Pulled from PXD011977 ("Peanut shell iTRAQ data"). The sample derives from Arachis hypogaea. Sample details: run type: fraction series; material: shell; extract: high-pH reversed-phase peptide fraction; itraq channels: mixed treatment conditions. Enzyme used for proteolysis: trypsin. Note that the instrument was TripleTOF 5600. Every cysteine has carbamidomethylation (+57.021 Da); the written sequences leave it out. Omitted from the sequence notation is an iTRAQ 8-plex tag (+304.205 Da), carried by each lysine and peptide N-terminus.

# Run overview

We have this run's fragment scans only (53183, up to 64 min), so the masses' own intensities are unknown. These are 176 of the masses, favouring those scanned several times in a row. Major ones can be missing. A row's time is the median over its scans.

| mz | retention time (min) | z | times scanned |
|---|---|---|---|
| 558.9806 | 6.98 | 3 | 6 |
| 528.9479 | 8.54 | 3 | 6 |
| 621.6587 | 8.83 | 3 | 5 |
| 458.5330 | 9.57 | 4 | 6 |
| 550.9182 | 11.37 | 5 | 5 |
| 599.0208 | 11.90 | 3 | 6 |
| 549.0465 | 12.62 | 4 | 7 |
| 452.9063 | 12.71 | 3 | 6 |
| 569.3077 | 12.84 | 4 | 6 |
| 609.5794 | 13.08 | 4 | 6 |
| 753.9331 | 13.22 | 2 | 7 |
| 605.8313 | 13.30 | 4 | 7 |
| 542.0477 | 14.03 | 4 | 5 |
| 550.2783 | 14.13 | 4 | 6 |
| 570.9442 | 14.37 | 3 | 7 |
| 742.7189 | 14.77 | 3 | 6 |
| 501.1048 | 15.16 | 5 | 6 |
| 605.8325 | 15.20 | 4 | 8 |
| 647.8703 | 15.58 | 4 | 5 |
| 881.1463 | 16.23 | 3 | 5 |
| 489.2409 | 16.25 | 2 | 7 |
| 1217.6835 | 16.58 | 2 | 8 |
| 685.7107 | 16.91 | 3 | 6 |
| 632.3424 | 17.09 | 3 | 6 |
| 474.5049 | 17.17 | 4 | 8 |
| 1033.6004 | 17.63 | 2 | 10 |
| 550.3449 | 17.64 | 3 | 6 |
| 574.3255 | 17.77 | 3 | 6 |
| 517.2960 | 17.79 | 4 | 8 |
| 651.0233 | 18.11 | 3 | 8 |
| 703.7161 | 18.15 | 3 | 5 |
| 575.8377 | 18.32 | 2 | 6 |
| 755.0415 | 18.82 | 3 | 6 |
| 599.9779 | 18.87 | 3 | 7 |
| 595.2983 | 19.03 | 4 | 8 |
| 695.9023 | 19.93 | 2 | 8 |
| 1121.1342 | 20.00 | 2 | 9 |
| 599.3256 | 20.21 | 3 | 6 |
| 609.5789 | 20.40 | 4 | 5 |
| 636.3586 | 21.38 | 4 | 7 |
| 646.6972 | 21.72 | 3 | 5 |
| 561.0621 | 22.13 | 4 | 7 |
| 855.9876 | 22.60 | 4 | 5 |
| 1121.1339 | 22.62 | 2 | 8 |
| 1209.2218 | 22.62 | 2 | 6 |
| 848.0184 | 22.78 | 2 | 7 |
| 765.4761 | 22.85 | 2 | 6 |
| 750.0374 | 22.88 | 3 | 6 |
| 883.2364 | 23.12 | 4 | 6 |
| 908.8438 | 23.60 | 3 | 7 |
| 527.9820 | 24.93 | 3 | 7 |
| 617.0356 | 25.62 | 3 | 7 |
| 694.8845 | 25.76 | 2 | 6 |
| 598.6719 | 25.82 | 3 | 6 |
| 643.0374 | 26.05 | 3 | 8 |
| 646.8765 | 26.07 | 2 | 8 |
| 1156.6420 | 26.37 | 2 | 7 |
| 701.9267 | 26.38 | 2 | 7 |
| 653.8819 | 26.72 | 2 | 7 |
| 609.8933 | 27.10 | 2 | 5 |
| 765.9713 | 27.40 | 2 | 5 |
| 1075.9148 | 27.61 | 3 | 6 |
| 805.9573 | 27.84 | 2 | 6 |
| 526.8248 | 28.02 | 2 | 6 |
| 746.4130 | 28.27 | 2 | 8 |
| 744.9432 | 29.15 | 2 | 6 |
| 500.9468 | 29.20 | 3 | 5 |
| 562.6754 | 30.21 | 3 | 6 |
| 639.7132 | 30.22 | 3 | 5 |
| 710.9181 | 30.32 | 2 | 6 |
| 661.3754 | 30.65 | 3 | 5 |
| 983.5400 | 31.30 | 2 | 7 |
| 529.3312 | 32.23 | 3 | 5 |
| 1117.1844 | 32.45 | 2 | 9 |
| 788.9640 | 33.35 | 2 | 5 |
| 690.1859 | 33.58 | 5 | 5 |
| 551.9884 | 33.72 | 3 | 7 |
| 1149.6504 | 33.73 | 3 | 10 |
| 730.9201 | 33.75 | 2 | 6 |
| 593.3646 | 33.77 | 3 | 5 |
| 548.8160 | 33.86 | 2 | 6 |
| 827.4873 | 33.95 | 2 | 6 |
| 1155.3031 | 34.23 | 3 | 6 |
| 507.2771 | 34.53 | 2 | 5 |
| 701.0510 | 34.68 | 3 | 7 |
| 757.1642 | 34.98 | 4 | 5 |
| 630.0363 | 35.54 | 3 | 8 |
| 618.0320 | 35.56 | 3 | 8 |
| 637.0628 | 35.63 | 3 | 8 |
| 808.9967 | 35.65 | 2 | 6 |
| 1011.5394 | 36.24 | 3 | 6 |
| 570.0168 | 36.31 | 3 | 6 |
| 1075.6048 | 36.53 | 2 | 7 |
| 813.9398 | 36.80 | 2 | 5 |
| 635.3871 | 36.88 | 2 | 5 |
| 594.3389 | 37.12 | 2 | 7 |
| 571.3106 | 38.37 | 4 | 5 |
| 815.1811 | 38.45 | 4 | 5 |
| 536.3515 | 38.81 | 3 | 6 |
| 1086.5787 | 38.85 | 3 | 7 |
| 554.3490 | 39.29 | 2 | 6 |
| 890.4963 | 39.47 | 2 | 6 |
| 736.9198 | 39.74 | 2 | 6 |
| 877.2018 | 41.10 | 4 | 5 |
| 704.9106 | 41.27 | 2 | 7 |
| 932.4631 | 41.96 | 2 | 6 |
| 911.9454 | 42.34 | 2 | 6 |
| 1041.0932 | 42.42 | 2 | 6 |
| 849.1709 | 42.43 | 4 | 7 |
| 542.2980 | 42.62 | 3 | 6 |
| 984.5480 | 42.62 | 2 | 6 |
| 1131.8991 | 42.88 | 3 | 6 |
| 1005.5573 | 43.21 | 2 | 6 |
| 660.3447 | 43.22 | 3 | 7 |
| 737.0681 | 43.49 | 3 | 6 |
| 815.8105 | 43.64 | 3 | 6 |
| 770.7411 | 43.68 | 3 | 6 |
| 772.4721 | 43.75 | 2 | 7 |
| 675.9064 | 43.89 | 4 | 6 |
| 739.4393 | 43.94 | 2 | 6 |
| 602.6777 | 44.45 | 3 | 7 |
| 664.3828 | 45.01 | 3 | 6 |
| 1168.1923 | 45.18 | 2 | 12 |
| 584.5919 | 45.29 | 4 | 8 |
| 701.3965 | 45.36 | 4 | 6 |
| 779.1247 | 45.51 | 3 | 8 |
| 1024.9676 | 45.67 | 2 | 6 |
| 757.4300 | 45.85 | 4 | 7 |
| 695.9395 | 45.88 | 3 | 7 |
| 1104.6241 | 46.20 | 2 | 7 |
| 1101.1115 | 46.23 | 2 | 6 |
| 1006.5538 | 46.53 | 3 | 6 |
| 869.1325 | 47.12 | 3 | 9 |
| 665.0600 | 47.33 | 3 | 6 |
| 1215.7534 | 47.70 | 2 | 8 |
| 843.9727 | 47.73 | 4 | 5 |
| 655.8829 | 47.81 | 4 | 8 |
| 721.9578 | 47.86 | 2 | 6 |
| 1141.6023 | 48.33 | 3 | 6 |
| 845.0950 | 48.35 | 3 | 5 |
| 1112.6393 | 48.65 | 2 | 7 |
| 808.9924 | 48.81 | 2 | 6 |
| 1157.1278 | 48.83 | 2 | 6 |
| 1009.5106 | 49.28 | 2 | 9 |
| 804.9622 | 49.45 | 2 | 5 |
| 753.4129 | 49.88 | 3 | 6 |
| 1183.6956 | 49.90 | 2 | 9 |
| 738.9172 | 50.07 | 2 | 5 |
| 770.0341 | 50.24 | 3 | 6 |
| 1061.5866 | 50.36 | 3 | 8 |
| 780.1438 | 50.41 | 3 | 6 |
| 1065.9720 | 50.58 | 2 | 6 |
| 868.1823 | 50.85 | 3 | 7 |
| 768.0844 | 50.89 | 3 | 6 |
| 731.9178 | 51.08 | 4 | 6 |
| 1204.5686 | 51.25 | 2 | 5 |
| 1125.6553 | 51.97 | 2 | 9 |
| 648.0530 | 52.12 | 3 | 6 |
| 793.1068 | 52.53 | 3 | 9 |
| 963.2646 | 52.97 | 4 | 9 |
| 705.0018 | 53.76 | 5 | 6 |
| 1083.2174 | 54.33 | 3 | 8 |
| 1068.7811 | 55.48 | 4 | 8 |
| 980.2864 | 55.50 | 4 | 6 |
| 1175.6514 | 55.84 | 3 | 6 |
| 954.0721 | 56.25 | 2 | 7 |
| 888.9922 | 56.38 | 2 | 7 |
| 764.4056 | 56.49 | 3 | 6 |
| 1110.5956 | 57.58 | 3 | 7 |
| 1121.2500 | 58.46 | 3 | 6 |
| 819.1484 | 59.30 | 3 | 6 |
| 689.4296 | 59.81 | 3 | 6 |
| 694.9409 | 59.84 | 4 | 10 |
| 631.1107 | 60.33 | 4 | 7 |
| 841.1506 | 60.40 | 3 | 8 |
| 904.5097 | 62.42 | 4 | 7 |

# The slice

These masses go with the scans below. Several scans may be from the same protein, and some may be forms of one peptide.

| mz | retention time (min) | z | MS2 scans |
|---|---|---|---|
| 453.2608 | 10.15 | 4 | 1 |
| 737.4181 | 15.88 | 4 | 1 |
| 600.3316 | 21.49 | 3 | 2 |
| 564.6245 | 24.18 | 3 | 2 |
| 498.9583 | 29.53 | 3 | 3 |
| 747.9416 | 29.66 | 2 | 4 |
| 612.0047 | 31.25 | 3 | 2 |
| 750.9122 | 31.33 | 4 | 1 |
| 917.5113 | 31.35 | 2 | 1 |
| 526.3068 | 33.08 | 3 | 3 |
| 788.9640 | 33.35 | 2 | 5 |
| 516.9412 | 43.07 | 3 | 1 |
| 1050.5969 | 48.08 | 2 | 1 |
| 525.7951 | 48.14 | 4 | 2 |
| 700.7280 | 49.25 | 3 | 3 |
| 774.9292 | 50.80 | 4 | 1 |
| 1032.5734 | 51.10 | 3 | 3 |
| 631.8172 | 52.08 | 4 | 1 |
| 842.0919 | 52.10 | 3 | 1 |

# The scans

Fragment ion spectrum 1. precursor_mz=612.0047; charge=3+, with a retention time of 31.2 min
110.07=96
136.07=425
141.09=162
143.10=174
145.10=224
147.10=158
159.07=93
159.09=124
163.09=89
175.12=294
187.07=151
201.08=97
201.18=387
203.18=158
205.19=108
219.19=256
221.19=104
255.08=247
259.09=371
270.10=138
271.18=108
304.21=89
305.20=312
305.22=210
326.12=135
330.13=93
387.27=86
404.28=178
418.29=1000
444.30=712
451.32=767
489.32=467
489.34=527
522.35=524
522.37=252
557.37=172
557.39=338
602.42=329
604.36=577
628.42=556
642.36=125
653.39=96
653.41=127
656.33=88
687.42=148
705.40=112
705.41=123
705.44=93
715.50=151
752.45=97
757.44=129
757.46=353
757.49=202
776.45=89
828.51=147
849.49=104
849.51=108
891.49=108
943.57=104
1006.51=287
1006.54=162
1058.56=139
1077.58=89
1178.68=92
Peptide call: IADTADDAEALGVIR, probability 99%
Source protein: hydroxyacylglutathione hydrolase (Ahy_A08g039037, A0A445BVB3)
Peaks accounted for:
mz,ion
175.12,y1
271.18,y2-NH3
305.22,whole tag
387.27,y3
418.29,b1
444.30,y4
489.34,b2
557.37,y5
604.36,b3
628.42,y6
705.41,b4
757.46,y7
776.45,b5
828.51,y8
891.49,b6
1006.51,b7
1058.56,y10

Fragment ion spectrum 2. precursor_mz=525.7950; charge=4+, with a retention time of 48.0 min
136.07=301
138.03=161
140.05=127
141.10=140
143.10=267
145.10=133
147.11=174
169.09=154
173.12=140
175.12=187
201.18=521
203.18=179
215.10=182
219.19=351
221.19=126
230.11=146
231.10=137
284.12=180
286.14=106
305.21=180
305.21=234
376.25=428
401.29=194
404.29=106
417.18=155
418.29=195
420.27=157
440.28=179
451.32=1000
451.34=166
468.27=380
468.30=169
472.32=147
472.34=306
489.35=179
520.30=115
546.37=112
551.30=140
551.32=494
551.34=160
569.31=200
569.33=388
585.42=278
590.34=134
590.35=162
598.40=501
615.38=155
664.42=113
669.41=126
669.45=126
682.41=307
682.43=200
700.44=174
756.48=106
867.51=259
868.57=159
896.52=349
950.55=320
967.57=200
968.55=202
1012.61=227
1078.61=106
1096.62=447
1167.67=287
Peptide call: YTIVDAFTESAFK, probability 85%; alternatively other, probability 15%
Source protein: Isomerase (Ahy_A02g005207, A0A445E614)
Peaks accounted for:
mz,ion
305.21,whole tag
440.28,a1
451.32,y1
468.27,b1
551.32,b2-H2O
569.33,b2
598.40,y2
682.41,b3
968.55,y6-H2O
1096.62,b7-H2O

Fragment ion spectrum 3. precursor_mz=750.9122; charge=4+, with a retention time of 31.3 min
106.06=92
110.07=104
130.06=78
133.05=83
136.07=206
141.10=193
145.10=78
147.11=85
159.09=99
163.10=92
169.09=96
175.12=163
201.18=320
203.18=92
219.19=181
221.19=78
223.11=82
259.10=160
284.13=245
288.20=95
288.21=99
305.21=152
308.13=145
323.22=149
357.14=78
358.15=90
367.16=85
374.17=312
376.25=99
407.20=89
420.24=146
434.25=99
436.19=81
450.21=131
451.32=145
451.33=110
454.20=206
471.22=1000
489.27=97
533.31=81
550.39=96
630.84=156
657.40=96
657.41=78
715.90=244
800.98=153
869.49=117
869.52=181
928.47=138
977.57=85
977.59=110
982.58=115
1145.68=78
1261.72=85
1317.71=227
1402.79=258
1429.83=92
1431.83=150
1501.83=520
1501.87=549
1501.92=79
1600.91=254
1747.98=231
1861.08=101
Peptide call: unknown

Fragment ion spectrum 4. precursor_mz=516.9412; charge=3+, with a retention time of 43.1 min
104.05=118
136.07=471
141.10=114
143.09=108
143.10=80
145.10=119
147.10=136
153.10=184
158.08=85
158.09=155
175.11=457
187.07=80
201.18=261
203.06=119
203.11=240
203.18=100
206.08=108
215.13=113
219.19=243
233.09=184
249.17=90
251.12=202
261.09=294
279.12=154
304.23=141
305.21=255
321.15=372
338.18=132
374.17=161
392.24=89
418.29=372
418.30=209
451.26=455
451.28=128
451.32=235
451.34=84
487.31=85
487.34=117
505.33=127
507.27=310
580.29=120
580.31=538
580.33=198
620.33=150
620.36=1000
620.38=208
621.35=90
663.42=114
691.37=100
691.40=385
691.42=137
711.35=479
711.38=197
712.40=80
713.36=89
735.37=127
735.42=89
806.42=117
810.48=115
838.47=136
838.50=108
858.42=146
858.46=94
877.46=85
Peptide call: LSDAFMELYR, probability 99%
Source protein: Eukaryotic translation initiation factor 3 subunit H (Ahy_Scaffold8g108563, A0A444WNH7)
Peaks accounted for:
mz,ion
158.09,y1-NH3
321.15,y2-NH3
338.18,y2
374.17,MEL internal
418.30,b1
451.26,y3
505.33,b2
580.31,y4
620.36,b3
691.40,b4
711.35,y5
838.47,b5
858.42,y6

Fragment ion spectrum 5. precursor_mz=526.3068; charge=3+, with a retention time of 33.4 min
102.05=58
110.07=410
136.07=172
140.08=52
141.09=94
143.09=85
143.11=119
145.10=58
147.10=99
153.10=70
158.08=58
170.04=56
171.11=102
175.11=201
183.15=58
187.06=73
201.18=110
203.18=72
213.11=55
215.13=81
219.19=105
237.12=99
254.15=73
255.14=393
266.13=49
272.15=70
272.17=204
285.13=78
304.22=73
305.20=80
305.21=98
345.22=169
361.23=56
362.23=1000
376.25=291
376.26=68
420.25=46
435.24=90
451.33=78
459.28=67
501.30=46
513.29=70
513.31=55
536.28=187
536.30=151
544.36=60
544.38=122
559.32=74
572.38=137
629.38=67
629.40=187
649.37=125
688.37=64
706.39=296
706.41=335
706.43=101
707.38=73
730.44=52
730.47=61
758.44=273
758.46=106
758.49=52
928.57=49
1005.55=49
Peptide call: GPLGELGLTYPR, probability 99%
Source protein: Large ribosomal subunit protein uL6c (Ahy_B02g060422, A0A445AIG8)
Peaks accounted for:
mz,ion
255.14,y2-NH3
272.17,y2
305.21,whole tag
362.23,b1
435.24,y3
536.28,y4
544.38,a3
572.38,b3
629.38,b4
649.37,y5
688.37,y6-H2O
706.39,y6
730.44,a5
758.44,b5
1005.55,y9

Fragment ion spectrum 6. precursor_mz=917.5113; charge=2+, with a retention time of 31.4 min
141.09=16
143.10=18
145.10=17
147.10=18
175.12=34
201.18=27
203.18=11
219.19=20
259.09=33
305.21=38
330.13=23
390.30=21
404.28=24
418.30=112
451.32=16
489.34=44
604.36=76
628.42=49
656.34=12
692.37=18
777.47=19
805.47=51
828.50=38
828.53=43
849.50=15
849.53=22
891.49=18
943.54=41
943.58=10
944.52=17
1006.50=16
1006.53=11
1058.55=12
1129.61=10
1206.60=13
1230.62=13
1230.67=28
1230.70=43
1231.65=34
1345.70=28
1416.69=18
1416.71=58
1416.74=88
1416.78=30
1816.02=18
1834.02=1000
The same neutral mass as scan 1, at another charge and at about the same time. Recurring here: scan 1's b1, b2, b3, b7, y1, y6, y8 and y10.
Peptide call: IADTADDAEALGVIR, probability 99%
Source protein: hydroxyacylglutathione hydrolase (Ahy_A08g039037, A0A445BVB3)
Peaks accounted for:
mz,ion
175.12,y1
305.21,whole tag
390.30,a1
418.30,b1
489.34,b2
604.36,b3
628.42,y6
828.50,y8
943.54,y9
1006.50,b7
1058.55,y10
1206.60,b9
1230.62,y12
1416.69,y14

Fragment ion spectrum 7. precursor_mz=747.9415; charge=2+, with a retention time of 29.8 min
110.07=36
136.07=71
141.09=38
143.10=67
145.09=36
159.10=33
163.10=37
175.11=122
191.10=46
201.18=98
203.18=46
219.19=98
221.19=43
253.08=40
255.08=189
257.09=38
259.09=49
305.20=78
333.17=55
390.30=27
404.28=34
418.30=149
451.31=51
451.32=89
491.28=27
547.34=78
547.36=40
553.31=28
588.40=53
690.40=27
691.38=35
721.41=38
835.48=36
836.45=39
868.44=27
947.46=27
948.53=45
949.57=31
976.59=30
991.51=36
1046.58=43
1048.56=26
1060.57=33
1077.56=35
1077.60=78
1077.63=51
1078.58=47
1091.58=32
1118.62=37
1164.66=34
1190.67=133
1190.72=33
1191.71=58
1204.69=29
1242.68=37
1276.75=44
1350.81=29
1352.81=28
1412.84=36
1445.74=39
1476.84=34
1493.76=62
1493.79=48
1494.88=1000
Peptide call: IEINAGFSALR, probability 90%
Source protein: Reticulon-like protein (Ahy_A02g009842, A0A445EI82)
Peaks accounted for:
mz,ion
390.30,a1
418.30,b1
547.34,b2
721.41,y7
948.53,y9
1077.56,y10
1118.62,b8-H2O

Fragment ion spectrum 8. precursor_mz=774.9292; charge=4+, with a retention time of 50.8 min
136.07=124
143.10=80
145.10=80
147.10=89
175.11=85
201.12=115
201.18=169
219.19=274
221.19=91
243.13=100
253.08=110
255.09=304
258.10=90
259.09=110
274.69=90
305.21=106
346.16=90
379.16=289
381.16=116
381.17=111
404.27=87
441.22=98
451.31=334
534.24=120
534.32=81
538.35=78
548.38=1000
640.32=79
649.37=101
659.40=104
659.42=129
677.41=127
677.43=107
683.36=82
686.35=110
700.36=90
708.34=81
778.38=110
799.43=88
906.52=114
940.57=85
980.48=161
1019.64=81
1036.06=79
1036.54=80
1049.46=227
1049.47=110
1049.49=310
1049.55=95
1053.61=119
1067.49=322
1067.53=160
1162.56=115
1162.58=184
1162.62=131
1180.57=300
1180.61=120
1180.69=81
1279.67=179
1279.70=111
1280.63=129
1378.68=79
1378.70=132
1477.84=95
Peptide call: TQDSEDSLVVLESGEALLEVEPK as its M+1 isotope, probability 90%
Source protein: a variant or close relative of Isomerase (Ahy_A02g005207, A0A445E614)
Peaks accounted for:
mz,ion
274.69,y2++
305.21,whole tag
451.31,y1
534.32,b2
548.38,y2
659.40,y3-H2O
677.41,y3
1049.47,b7-H2O
1067.49,b7
1162.56,b8-H2O
1180.57,b8
1378.70,b10

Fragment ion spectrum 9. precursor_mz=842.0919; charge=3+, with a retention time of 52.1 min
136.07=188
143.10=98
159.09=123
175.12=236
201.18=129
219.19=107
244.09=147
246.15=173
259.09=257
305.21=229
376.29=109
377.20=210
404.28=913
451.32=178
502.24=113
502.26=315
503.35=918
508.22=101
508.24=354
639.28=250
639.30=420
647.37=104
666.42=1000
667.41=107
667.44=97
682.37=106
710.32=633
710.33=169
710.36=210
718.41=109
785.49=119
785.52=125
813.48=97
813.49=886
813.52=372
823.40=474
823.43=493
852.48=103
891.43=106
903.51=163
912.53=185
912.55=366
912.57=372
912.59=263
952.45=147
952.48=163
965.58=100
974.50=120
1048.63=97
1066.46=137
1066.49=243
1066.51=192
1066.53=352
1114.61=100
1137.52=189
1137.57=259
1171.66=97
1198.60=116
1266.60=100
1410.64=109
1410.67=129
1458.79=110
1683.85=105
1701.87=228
Peptide call: VVYFVN[Deamidated]SGSEANELAMMMAR, probability 65%; alternatively VVYFVNSGSEANELAMMMAR as its M+1 isotope, probability 30%
A deamidated peptide is hard to tell from a heavier isotope of the unmodified one.
Source protein: alanine--glyoxylate transaminase (Ahy_A03g011931, A0A445DS99)
Peaks accounted for (top candidate):
mz,ion
175.12,y1
246.15,y2
376.29,a1
377.20,y3
404.28,b1
503.35,b2
508.24,y4
639.28,y5
666.42,b3
710.32,y6
785.49,a4
813.48,b4
823.40,y7
912.55,b5
952.45,y8
1066.49,y9
1114.61,b7
1137.52,y10
1410.64,y13
1683.85,b13-H2O

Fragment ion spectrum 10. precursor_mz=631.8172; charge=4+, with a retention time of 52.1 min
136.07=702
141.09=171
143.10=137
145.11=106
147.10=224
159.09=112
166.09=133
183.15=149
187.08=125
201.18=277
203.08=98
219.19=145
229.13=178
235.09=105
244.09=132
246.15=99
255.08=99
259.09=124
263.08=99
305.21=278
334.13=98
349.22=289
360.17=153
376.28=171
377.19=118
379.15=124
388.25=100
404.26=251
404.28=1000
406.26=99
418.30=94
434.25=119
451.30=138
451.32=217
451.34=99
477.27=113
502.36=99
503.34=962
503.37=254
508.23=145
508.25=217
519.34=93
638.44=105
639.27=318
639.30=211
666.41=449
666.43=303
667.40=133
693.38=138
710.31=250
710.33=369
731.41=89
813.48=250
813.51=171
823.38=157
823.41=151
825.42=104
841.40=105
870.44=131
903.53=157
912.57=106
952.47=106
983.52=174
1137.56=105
Peptide call: VVYFVN[Deamidated]SGSEANELAMMMAR, probability 40%; alternatively VVYFVNSGSEANELAMMMAR as its M+1 isotope, probability 30%; alternatively VVYFVNSGSEAN[Deamidated]ELAMMMAR, probability 20%
A deamidated peptide is hard to tell from a heavier isotope of the unmodified one.
Source protein: alanine--glyoxylate transaminase (Ahy_A03g011931, A0A445DS99)
Peaks accounted for (top candidate):
mz,ion
136.07,Y immonium
229.13,y2-NH3
246.15,y2
360.17,y3-NH3
376.28,a1
377.19,y3
404.28,b1
503.34,b2
508.23,y4
639.27,y5
666.41,b3
710.31,y6
813.48,b4
823.38,y7
912.57,b5

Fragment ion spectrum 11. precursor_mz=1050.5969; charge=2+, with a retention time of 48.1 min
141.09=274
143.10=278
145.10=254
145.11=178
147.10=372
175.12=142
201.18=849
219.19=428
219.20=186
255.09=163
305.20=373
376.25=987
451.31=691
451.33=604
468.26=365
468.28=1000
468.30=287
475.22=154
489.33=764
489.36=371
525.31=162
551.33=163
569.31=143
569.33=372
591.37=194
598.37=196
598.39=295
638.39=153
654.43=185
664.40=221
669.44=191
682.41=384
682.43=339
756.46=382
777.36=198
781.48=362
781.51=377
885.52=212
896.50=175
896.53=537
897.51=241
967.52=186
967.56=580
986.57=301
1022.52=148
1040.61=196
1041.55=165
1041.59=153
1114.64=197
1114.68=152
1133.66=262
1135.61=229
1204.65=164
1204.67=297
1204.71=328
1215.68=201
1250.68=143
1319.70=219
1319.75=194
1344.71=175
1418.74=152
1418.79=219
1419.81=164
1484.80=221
Same neutral mass as scan 2, in a different charge state and at about the same time. Shared peaks include scan 2's b1, b2, b3, y1 and y2.
Peptide call: YTIVDAFTESAFK, probability 95%
Source protein: Isomerase (Ahy_A02g005207, A0A445E614)
Peaks accounted for:
mz,ion
451.33,y1
468.28,b1
551.33,b2-H2O
569.33,b2
598.39,y2
664.40,b3-H2O
682.41,b3
756.46,y4
781.48,b4
885.52,y5
896.50,b5
967.56,b6
986.57,y6
1041.59,prec-H2O++
1204.65,y8
1215.68,b8
1319.70,y9
1344.71,b9
1418.74,y10
1484.80,b11-H2O

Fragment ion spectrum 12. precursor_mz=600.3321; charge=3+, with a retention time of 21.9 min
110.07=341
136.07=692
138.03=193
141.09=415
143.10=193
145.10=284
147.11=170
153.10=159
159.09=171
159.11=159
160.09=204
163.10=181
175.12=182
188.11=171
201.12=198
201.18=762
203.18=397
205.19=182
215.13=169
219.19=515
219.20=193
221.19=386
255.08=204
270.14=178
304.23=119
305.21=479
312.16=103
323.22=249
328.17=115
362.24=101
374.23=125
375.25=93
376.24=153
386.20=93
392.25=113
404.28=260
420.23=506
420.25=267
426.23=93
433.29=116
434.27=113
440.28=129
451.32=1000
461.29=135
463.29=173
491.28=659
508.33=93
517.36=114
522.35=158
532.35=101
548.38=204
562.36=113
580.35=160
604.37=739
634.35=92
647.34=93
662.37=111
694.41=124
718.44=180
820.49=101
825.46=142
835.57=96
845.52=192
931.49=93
Peptide call: DAIIQEMNEK, probability 95%
Source protein: FHA domain-containing protein (Ahy_A04g017432, A0A445DB03)
Peaks accounted for:
mz,ion
305.21,whole tag
392.25,a1
420.23,b1
451.32,y1
463.29,a2
491.28,b2
562.36,y2-H2O
580.35,y2
604.37,b3
694.41,y3
825.46,y4
845.52,b5

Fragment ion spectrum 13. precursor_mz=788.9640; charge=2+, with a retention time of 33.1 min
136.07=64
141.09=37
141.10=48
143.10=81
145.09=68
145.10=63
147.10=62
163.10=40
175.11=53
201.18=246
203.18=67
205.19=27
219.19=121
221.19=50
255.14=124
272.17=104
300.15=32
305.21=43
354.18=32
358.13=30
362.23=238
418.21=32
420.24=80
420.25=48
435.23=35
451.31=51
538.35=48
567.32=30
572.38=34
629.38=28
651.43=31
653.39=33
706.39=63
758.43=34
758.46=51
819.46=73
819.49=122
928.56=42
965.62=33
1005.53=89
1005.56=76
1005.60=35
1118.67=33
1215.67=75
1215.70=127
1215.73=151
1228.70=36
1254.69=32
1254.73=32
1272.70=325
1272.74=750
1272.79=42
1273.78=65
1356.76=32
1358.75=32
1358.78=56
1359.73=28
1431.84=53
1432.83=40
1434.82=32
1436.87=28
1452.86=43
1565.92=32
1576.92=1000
Same neutral mass as scan 5, in a different charge state and at about the same time. Recurring here: scan 5's b1, b3, b4, b5, y2, y3, y6 and y9.
Peptide call: GPLGELGLTYPR, probability 99%
Source protein: Large ribosomal subunit protein uL6c (Ahy_B02g060422, A0A445AIG8)
Peaks accounted for:
mz,ion
255.14,y2-NH3
272.17,y2
305.21,whole tag
362.23,b1
418.21,y3-NH3
435.23,y3
572.38,b3
629.38,b4
706.39,y6
758.43,b5
819.46,y7
928.56,b7
1005.53,y9
1215.67,y11

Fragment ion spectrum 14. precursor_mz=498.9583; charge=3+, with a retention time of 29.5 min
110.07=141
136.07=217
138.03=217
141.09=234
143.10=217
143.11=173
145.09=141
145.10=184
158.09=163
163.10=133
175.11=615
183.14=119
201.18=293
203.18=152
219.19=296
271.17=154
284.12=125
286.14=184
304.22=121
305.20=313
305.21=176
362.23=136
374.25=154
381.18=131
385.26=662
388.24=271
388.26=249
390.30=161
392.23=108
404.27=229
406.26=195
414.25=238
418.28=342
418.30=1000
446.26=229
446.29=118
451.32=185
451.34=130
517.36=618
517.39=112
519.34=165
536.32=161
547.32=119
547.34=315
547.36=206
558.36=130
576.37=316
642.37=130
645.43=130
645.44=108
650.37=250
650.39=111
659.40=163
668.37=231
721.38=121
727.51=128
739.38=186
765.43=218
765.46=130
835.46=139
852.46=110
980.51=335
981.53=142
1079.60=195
Peptide call: IEINAGFSALR, probability 90%
Source protein: Reticulon-like protein (Ahy_A02g009842, A0A445EI82)
Peaks accounted for:
mz,ion
271.17,y2-NH3
305.21,whole tag
390.30,a1
418.30,b1
446.26,y4
519.34,a2
547.34,b2
650.37,y6

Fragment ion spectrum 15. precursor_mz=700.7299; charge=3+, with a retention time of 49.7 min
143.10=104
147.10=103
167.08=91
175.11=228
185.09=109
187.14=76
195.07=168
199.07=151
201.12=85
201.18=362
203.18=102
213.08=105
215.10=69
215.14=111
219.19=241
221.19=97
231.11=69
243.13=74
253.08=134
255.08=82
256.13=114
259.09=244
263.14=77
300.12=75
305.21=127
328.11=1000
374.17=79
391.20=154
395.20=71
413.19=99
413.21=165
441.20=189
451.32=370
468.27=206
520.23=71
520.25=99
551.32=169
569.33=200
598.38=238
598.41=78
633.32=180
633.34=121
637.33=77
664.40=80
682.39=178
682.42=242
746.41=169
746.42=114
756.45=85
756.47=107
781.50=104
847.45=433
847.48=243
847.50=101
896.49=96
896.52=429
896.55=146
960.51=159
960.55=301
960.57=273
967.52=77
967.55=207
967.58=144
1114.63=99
Same neutral mass as scan 11, at another charge, but 2 min later. The peaks in common include scan 11's b1, b2, b5, b6, y1, y2 and y4.
Peptide call: YTIVDAFTESAFK, probability 95%
Source protein: Isomerase (Ahy_A02g005207, A0A445E614)
Peaks accounted for:
mz,ion
451.32,y1
468.27,b1
551.32,b2-H2O
569.33,b2
598.38,y2
664.40,b3-H2O
756.45,y4
896.52,b5
967.55,b6
1114.63,b7

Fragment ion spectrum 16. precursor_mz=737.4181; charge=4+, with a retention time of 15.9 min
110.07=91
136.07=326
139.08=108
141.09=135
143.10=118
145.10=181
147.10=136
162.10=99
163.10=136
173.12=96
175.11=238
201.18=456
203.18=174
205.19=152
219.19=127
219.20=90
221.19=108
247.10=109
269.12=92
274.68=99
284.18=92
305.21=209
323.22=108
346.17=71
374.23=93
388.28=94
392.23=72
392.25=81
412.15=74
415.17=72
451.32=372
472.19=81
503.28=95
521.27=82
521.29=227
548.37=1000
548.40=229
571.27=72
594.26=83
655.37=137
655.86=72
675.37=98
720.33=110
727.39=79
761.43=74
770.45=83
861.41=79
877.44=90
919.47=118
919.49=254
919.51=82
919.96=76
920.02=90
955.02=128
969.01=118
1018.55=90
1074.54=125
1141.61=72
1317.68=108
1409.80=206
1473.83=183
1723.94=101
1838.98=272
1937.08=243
Peptide call: SEPGSDKVEGENVVYTVPK, probability 99%
Source protein: FHA domain-containing protein (Ahy_A04g017432, A0A445DB03)
Peaks accounted for:
mz,ion
392.25,b1
451.32,y1
503.28,b2-H2O
521.29,b2
548.37,y2
655.37,b7++
675.37,b4
877.44,b6
919.47,b12++
969.01,b13++
1018.55,b14++
1141.61,b16-H2O++
1409.80,y10
1473.83,prec++

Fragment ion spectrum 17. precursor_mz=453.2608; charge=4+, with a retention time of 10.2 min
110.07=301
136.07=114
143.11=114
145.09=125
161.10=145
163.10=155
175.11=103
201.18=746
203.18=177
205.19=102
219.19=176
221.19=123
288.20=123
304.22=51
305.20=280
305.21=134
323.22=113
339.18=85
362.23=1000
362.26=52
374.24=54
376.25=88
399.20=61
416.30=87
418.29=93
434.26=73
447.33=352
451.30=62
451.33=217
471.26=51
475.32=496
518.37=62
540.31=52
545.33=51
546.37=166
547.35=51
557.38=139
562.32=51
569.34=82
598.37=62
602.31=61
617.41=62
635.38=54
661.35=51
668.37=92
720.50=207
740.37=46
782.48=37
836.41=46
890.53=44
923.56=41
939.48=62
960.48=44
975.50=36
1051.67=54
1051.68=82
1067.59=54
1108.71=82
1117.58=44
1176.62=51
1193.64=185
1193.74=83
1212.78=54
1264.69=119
Peptide call: GLAANEDDLRK, probability 99%
Source protein: Plastid lipid-associated protein/fibrillin conserved domain-containing protein (Ahy_A09g043358, A0A445BI89)
Peaks accounted for:
mz,ion
304.22,y2++
362.23,b1
447.33,a2
451.33,y1
475.32,b2
518.37,a3
540.31,y6++
546.37,b3
668.37,y9++
720.50,y3
975.50,b7
1176.62,y7-NH3
1193.64,y7
1264.69,y8

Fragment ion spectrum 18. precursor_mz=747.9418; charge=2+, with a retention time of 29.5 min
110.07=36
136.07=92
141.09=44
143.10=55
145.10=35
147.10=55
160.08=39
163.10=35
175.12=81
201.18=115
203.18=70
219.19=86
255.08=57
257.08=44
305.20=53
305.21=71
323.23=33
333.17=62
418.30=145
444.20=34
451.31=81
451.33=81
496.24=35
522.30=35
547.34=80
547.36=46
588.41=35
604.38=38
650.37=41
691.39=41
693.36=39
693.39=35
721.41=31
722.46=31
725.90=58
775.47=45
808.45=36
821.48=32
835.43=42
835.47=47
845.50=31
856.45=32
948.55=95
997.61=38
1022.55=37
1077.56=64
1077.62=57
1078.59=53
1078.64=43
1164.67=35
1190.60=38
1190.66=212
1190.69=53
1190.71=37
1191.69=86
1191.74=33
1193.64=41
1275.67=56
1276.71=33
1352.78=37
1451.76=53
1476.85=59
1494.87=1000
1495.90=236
The same precursor as scan 7 and at about the same time. Recurring here: scan 7's b1, b2, y7 and y10.
Peptide call: IEINAGFSALR, probability 90%
Source protein: Reticulon-like protein (Ahy_A02g009842, A0A445EI82)
Peaks accounted for:
mz,ion
305.21,whole tag
418.30,b1
547.34,b2
650.37,y6
721.41,y7
835.43,y8
845.50,b5
1077.56,y10

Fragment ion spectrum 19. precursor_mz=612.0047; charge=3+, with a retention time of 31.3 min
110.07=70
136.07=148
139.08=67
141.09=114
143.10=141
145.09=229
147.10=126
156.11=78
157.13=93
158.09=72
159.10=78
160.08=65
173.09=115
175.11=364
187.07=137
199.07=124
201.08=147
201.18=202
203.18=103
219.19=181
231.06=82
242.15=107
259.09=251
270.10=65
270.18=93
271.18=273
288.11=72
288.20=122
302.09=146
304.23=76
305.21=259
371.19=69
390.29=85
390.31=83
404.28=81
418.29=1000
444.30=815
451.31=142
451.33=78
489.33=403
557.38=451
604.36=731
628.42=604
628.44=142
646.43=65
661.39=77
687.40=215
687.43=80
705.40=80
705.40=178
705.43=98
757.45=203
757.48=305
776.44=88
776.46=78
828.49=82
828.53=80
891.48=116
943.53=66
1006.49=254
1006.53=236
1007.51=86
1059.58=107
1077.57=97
The same precursor as scan 1 and at about the same time. Shared peaks include that scan's b2, b3, b4, b5, b6, b7, y4 and y6.
Peptide call: IADTADDAEALGVIR, probability 99%
Source protein: hydroxyacylglutathione hydrolase (Ahy_A08g039037, A0A445BVB3)
Peaks accounted for:
mz,ion
158.09,y1-NH3
242.15,ALG internal
270.18,LGV internal
271.18,y2-NH3
288.20,y2
371.19,EALG internal
418.29,b1
444.30,y4
489.33,b2
557.38,y5
604.36,b3
628.42,y6
687.40,b4-H2O
705.40,b4
757.45,y7
776.44,b5
828.49,y8
891.48,b6
943.53,y9
1006.49,b7

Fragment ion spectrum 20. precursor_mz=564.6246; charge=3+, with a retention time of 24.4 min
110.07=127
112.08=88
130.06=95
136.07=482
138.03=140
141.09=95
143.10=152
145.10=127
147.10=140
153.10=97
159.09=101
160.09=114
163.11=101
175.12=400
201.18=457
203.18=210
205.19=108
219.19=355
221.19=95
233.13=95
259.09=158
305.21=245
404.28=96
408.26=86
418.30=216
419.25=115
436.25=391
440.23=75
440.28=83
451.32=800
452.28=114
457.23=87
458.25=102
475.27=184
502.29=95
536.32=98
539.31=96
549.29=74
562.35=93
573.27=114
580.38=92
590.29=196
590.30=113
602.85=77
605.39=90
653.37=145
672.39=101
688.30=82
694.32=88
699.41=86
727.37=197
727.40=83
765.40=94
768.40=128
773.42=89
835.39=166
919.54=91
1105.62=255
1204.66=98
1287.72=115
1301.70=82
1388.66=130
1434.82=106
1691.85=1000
Peptide call: MQYLFDDSGRR, probability 80%; alternatively other, probability 20%
Source protein: alanine--glyoxylate transaminase (Ahy_A03g011931, A0A445DS99), if the peptide is right
Peaks accounted for:
mz,ion
305.21,whole tag
408.26,a1
436.25,b1
458.25,y4-NH3
475.27,y4
536.32,a2
573.27,y5-NH3
590.30,y5
688.30,y6-NH3
727.37,b3
1691.85,prec

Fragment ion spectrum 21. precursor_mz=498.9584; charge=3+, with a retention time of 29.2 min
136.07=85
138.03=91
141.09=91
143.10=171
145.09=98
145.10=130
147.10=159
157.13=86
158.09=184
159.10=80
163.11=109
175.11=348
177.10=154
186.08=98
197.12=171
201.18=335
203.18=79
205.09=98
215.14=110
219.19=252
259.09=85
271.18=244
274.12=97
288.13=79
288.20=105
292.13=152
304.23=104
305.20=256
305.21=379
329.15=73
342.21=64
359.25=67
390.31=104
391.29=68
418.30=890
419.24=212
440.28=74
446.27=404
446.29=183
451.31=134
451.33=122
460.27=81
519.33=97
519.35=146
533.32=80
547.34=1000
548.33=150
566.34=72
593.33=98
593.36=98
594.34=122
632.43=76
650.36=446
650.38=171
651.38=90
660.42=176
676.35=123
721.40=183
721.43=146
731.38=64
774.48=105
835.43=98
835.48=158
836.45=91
The same precursor as scan 14 and at about the same time. The peaks in common include that scan's b1, b2, y4 and y6.
Peptide call: IEINAGFSALR, probability 99%
Source protein: Reticulon-like protein (Ahy_A02g009842, A0A445EI82)
Peaks accounted for:
mz,ion
271.18,y2-NH3
288.20,y2
342.21,y3-NH3
390.31,a1
418.30,b1
446.27,y4
519.35,a2
547.34,b2
593.33,y5
632.43,a3
650.36,y6
660.42,b3
721.40,y7
774.48,b4
835.43,y8

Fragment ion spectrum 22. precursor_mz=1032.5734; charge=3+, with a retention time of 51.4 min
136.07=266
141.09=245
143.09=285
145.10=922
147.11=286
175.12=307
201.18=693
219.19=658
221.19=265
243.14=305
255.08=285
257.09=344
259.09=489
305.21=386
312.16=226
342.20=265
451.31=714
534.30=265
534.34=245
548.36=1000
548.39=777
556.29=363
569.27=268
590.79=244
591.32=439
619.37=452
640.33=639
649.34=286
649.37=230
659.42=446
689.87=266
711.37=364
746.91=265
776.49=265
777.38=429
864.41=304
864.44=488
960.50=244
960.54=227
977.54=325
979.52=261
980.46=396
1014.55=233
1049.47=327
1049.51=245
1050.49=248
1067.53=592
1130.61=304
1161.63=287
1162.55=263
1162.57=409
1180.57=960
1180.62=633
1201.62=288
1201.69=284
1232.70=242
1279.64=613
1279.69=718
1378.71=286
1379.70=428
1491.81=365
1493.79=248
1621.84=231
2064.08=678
Peptide call: TQDSEDSLVVLESGEALLEVEPK, probability 90%
Source protein: a variant or close relative of Isomerase (Ahy_A02g005207, A0A445E614)
Peaks accounted for:
mz,ion
342.20,VLE internal
649.34,b3
659.42,y3-H2O
776.49,y4
980.46,b6
1049.47,b7-H2O
1162.55,b8-H2O
1180.57,b8
1279.64,b9
1378.71,b10
1491.81,b11

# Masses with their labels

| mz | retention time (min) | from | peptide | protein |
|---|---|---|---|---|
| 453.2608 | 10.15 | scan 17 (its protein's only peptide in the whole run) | GLAANEDDLRK | Plastid lipid-associated protein/fibrillin conserved domain-containing protein (A0A445BI89) (rests on one peptide) |
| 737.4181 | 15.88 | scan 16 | SEPGSDKVEGENVVYTVPK | FHA domain-containing protein (A0A445DB03) |
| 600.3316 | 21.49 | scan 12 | DAIIQEMNEK | FHA domain-containing protein (A0A445DB03) |
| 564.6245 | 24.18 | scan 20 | MQYLFDDSGRR (uncertain) | alanine--glyoxylate transaminase (A0A445DS99), if the peptide is right |
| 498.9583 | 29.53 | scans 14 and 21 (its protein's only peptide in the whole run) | IEINAGFSALR | Reticulon-like protein (A0A445EI82) (rests on one peptide) |
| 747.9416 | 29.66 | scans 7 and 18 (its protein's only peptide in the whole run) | IEINAGFSALR | Reticulon-like protein (A0A445EI82) (rests on one peptide) |
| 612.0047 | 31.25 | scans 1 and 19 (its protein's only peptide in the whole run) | IADTADDAEALGVIR | hydroxyacylglutathione hydrolase (A0A445BVB3) (rests on one peptide) |
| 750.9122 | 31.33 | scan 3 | unassigned | - |
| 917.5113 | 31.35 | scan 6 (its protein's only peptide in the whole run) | IADTADDAEALGVIR | hydroxyacylglutathione hydrolase (A0A445BVB3) (rests on one peptide) |
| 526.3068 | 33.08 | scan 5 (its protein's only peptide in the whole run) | GPLGELGLTYPR | Large ribosomal subunit protein uL6c (A0A445AIG8) (rests on one peptide) |
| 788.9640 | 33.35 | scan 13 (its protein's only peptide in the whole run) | GPLGELGLTYPR | Large ribosomal subunit protein uL6c (A0A445AIG8) (rests on one peptide) |
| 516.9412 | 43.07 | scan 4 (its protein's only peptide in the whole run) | LSDAFMELYR | Eukaryotic translation initiation factor 3 subunit H (A0A444WNH7) (rests on one peptide) |
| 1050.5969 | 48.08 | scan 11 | YTIVDAFTESAFK | Isomerase (A0A445E614) |
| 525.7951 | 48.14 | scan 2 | YTIVDAFTESAFK | Isomerase (A0A445E614) |
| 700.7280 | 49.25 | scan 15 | YTIVDAFTESAFK | Isomerase (A0A445E614) |
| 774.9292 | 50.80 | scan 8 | TQDSEDSLVVLESGEALLEVEPK as its M+1 isotope | a variant or close relative of Isomerase (A0A445E614) |
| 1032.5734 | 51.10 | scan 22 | TQDSEDSLVVLESGEALLEVEPK | a variant or close relative of Isomerase (A0A445E614) |
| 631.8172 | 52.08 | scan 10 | VVYFVN[Deamidated]SGSEANELAMMMAR (uncertain) | alanine--glyoxylate transaminase (A0A445DS99) |
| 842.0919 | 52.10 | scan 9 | VVYFVN[Deamidated]SGSEANELAMMMAR (uncertain) | alanine--glyoxylate transaminase (A0A445DS99) |

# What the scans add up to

- Scans 2, 8, 11, 15 and 22: 2 peptides of Isomerase (Ahy_A02g005207, A0A445E614) or of its close relatives.
- Scans 12 and 16: 2 peptides of FHA domain-containing protein (Ahy_A04g017432, A0A445DB03). These scans cover residues 442-451 and 600-618 of its 781 residues.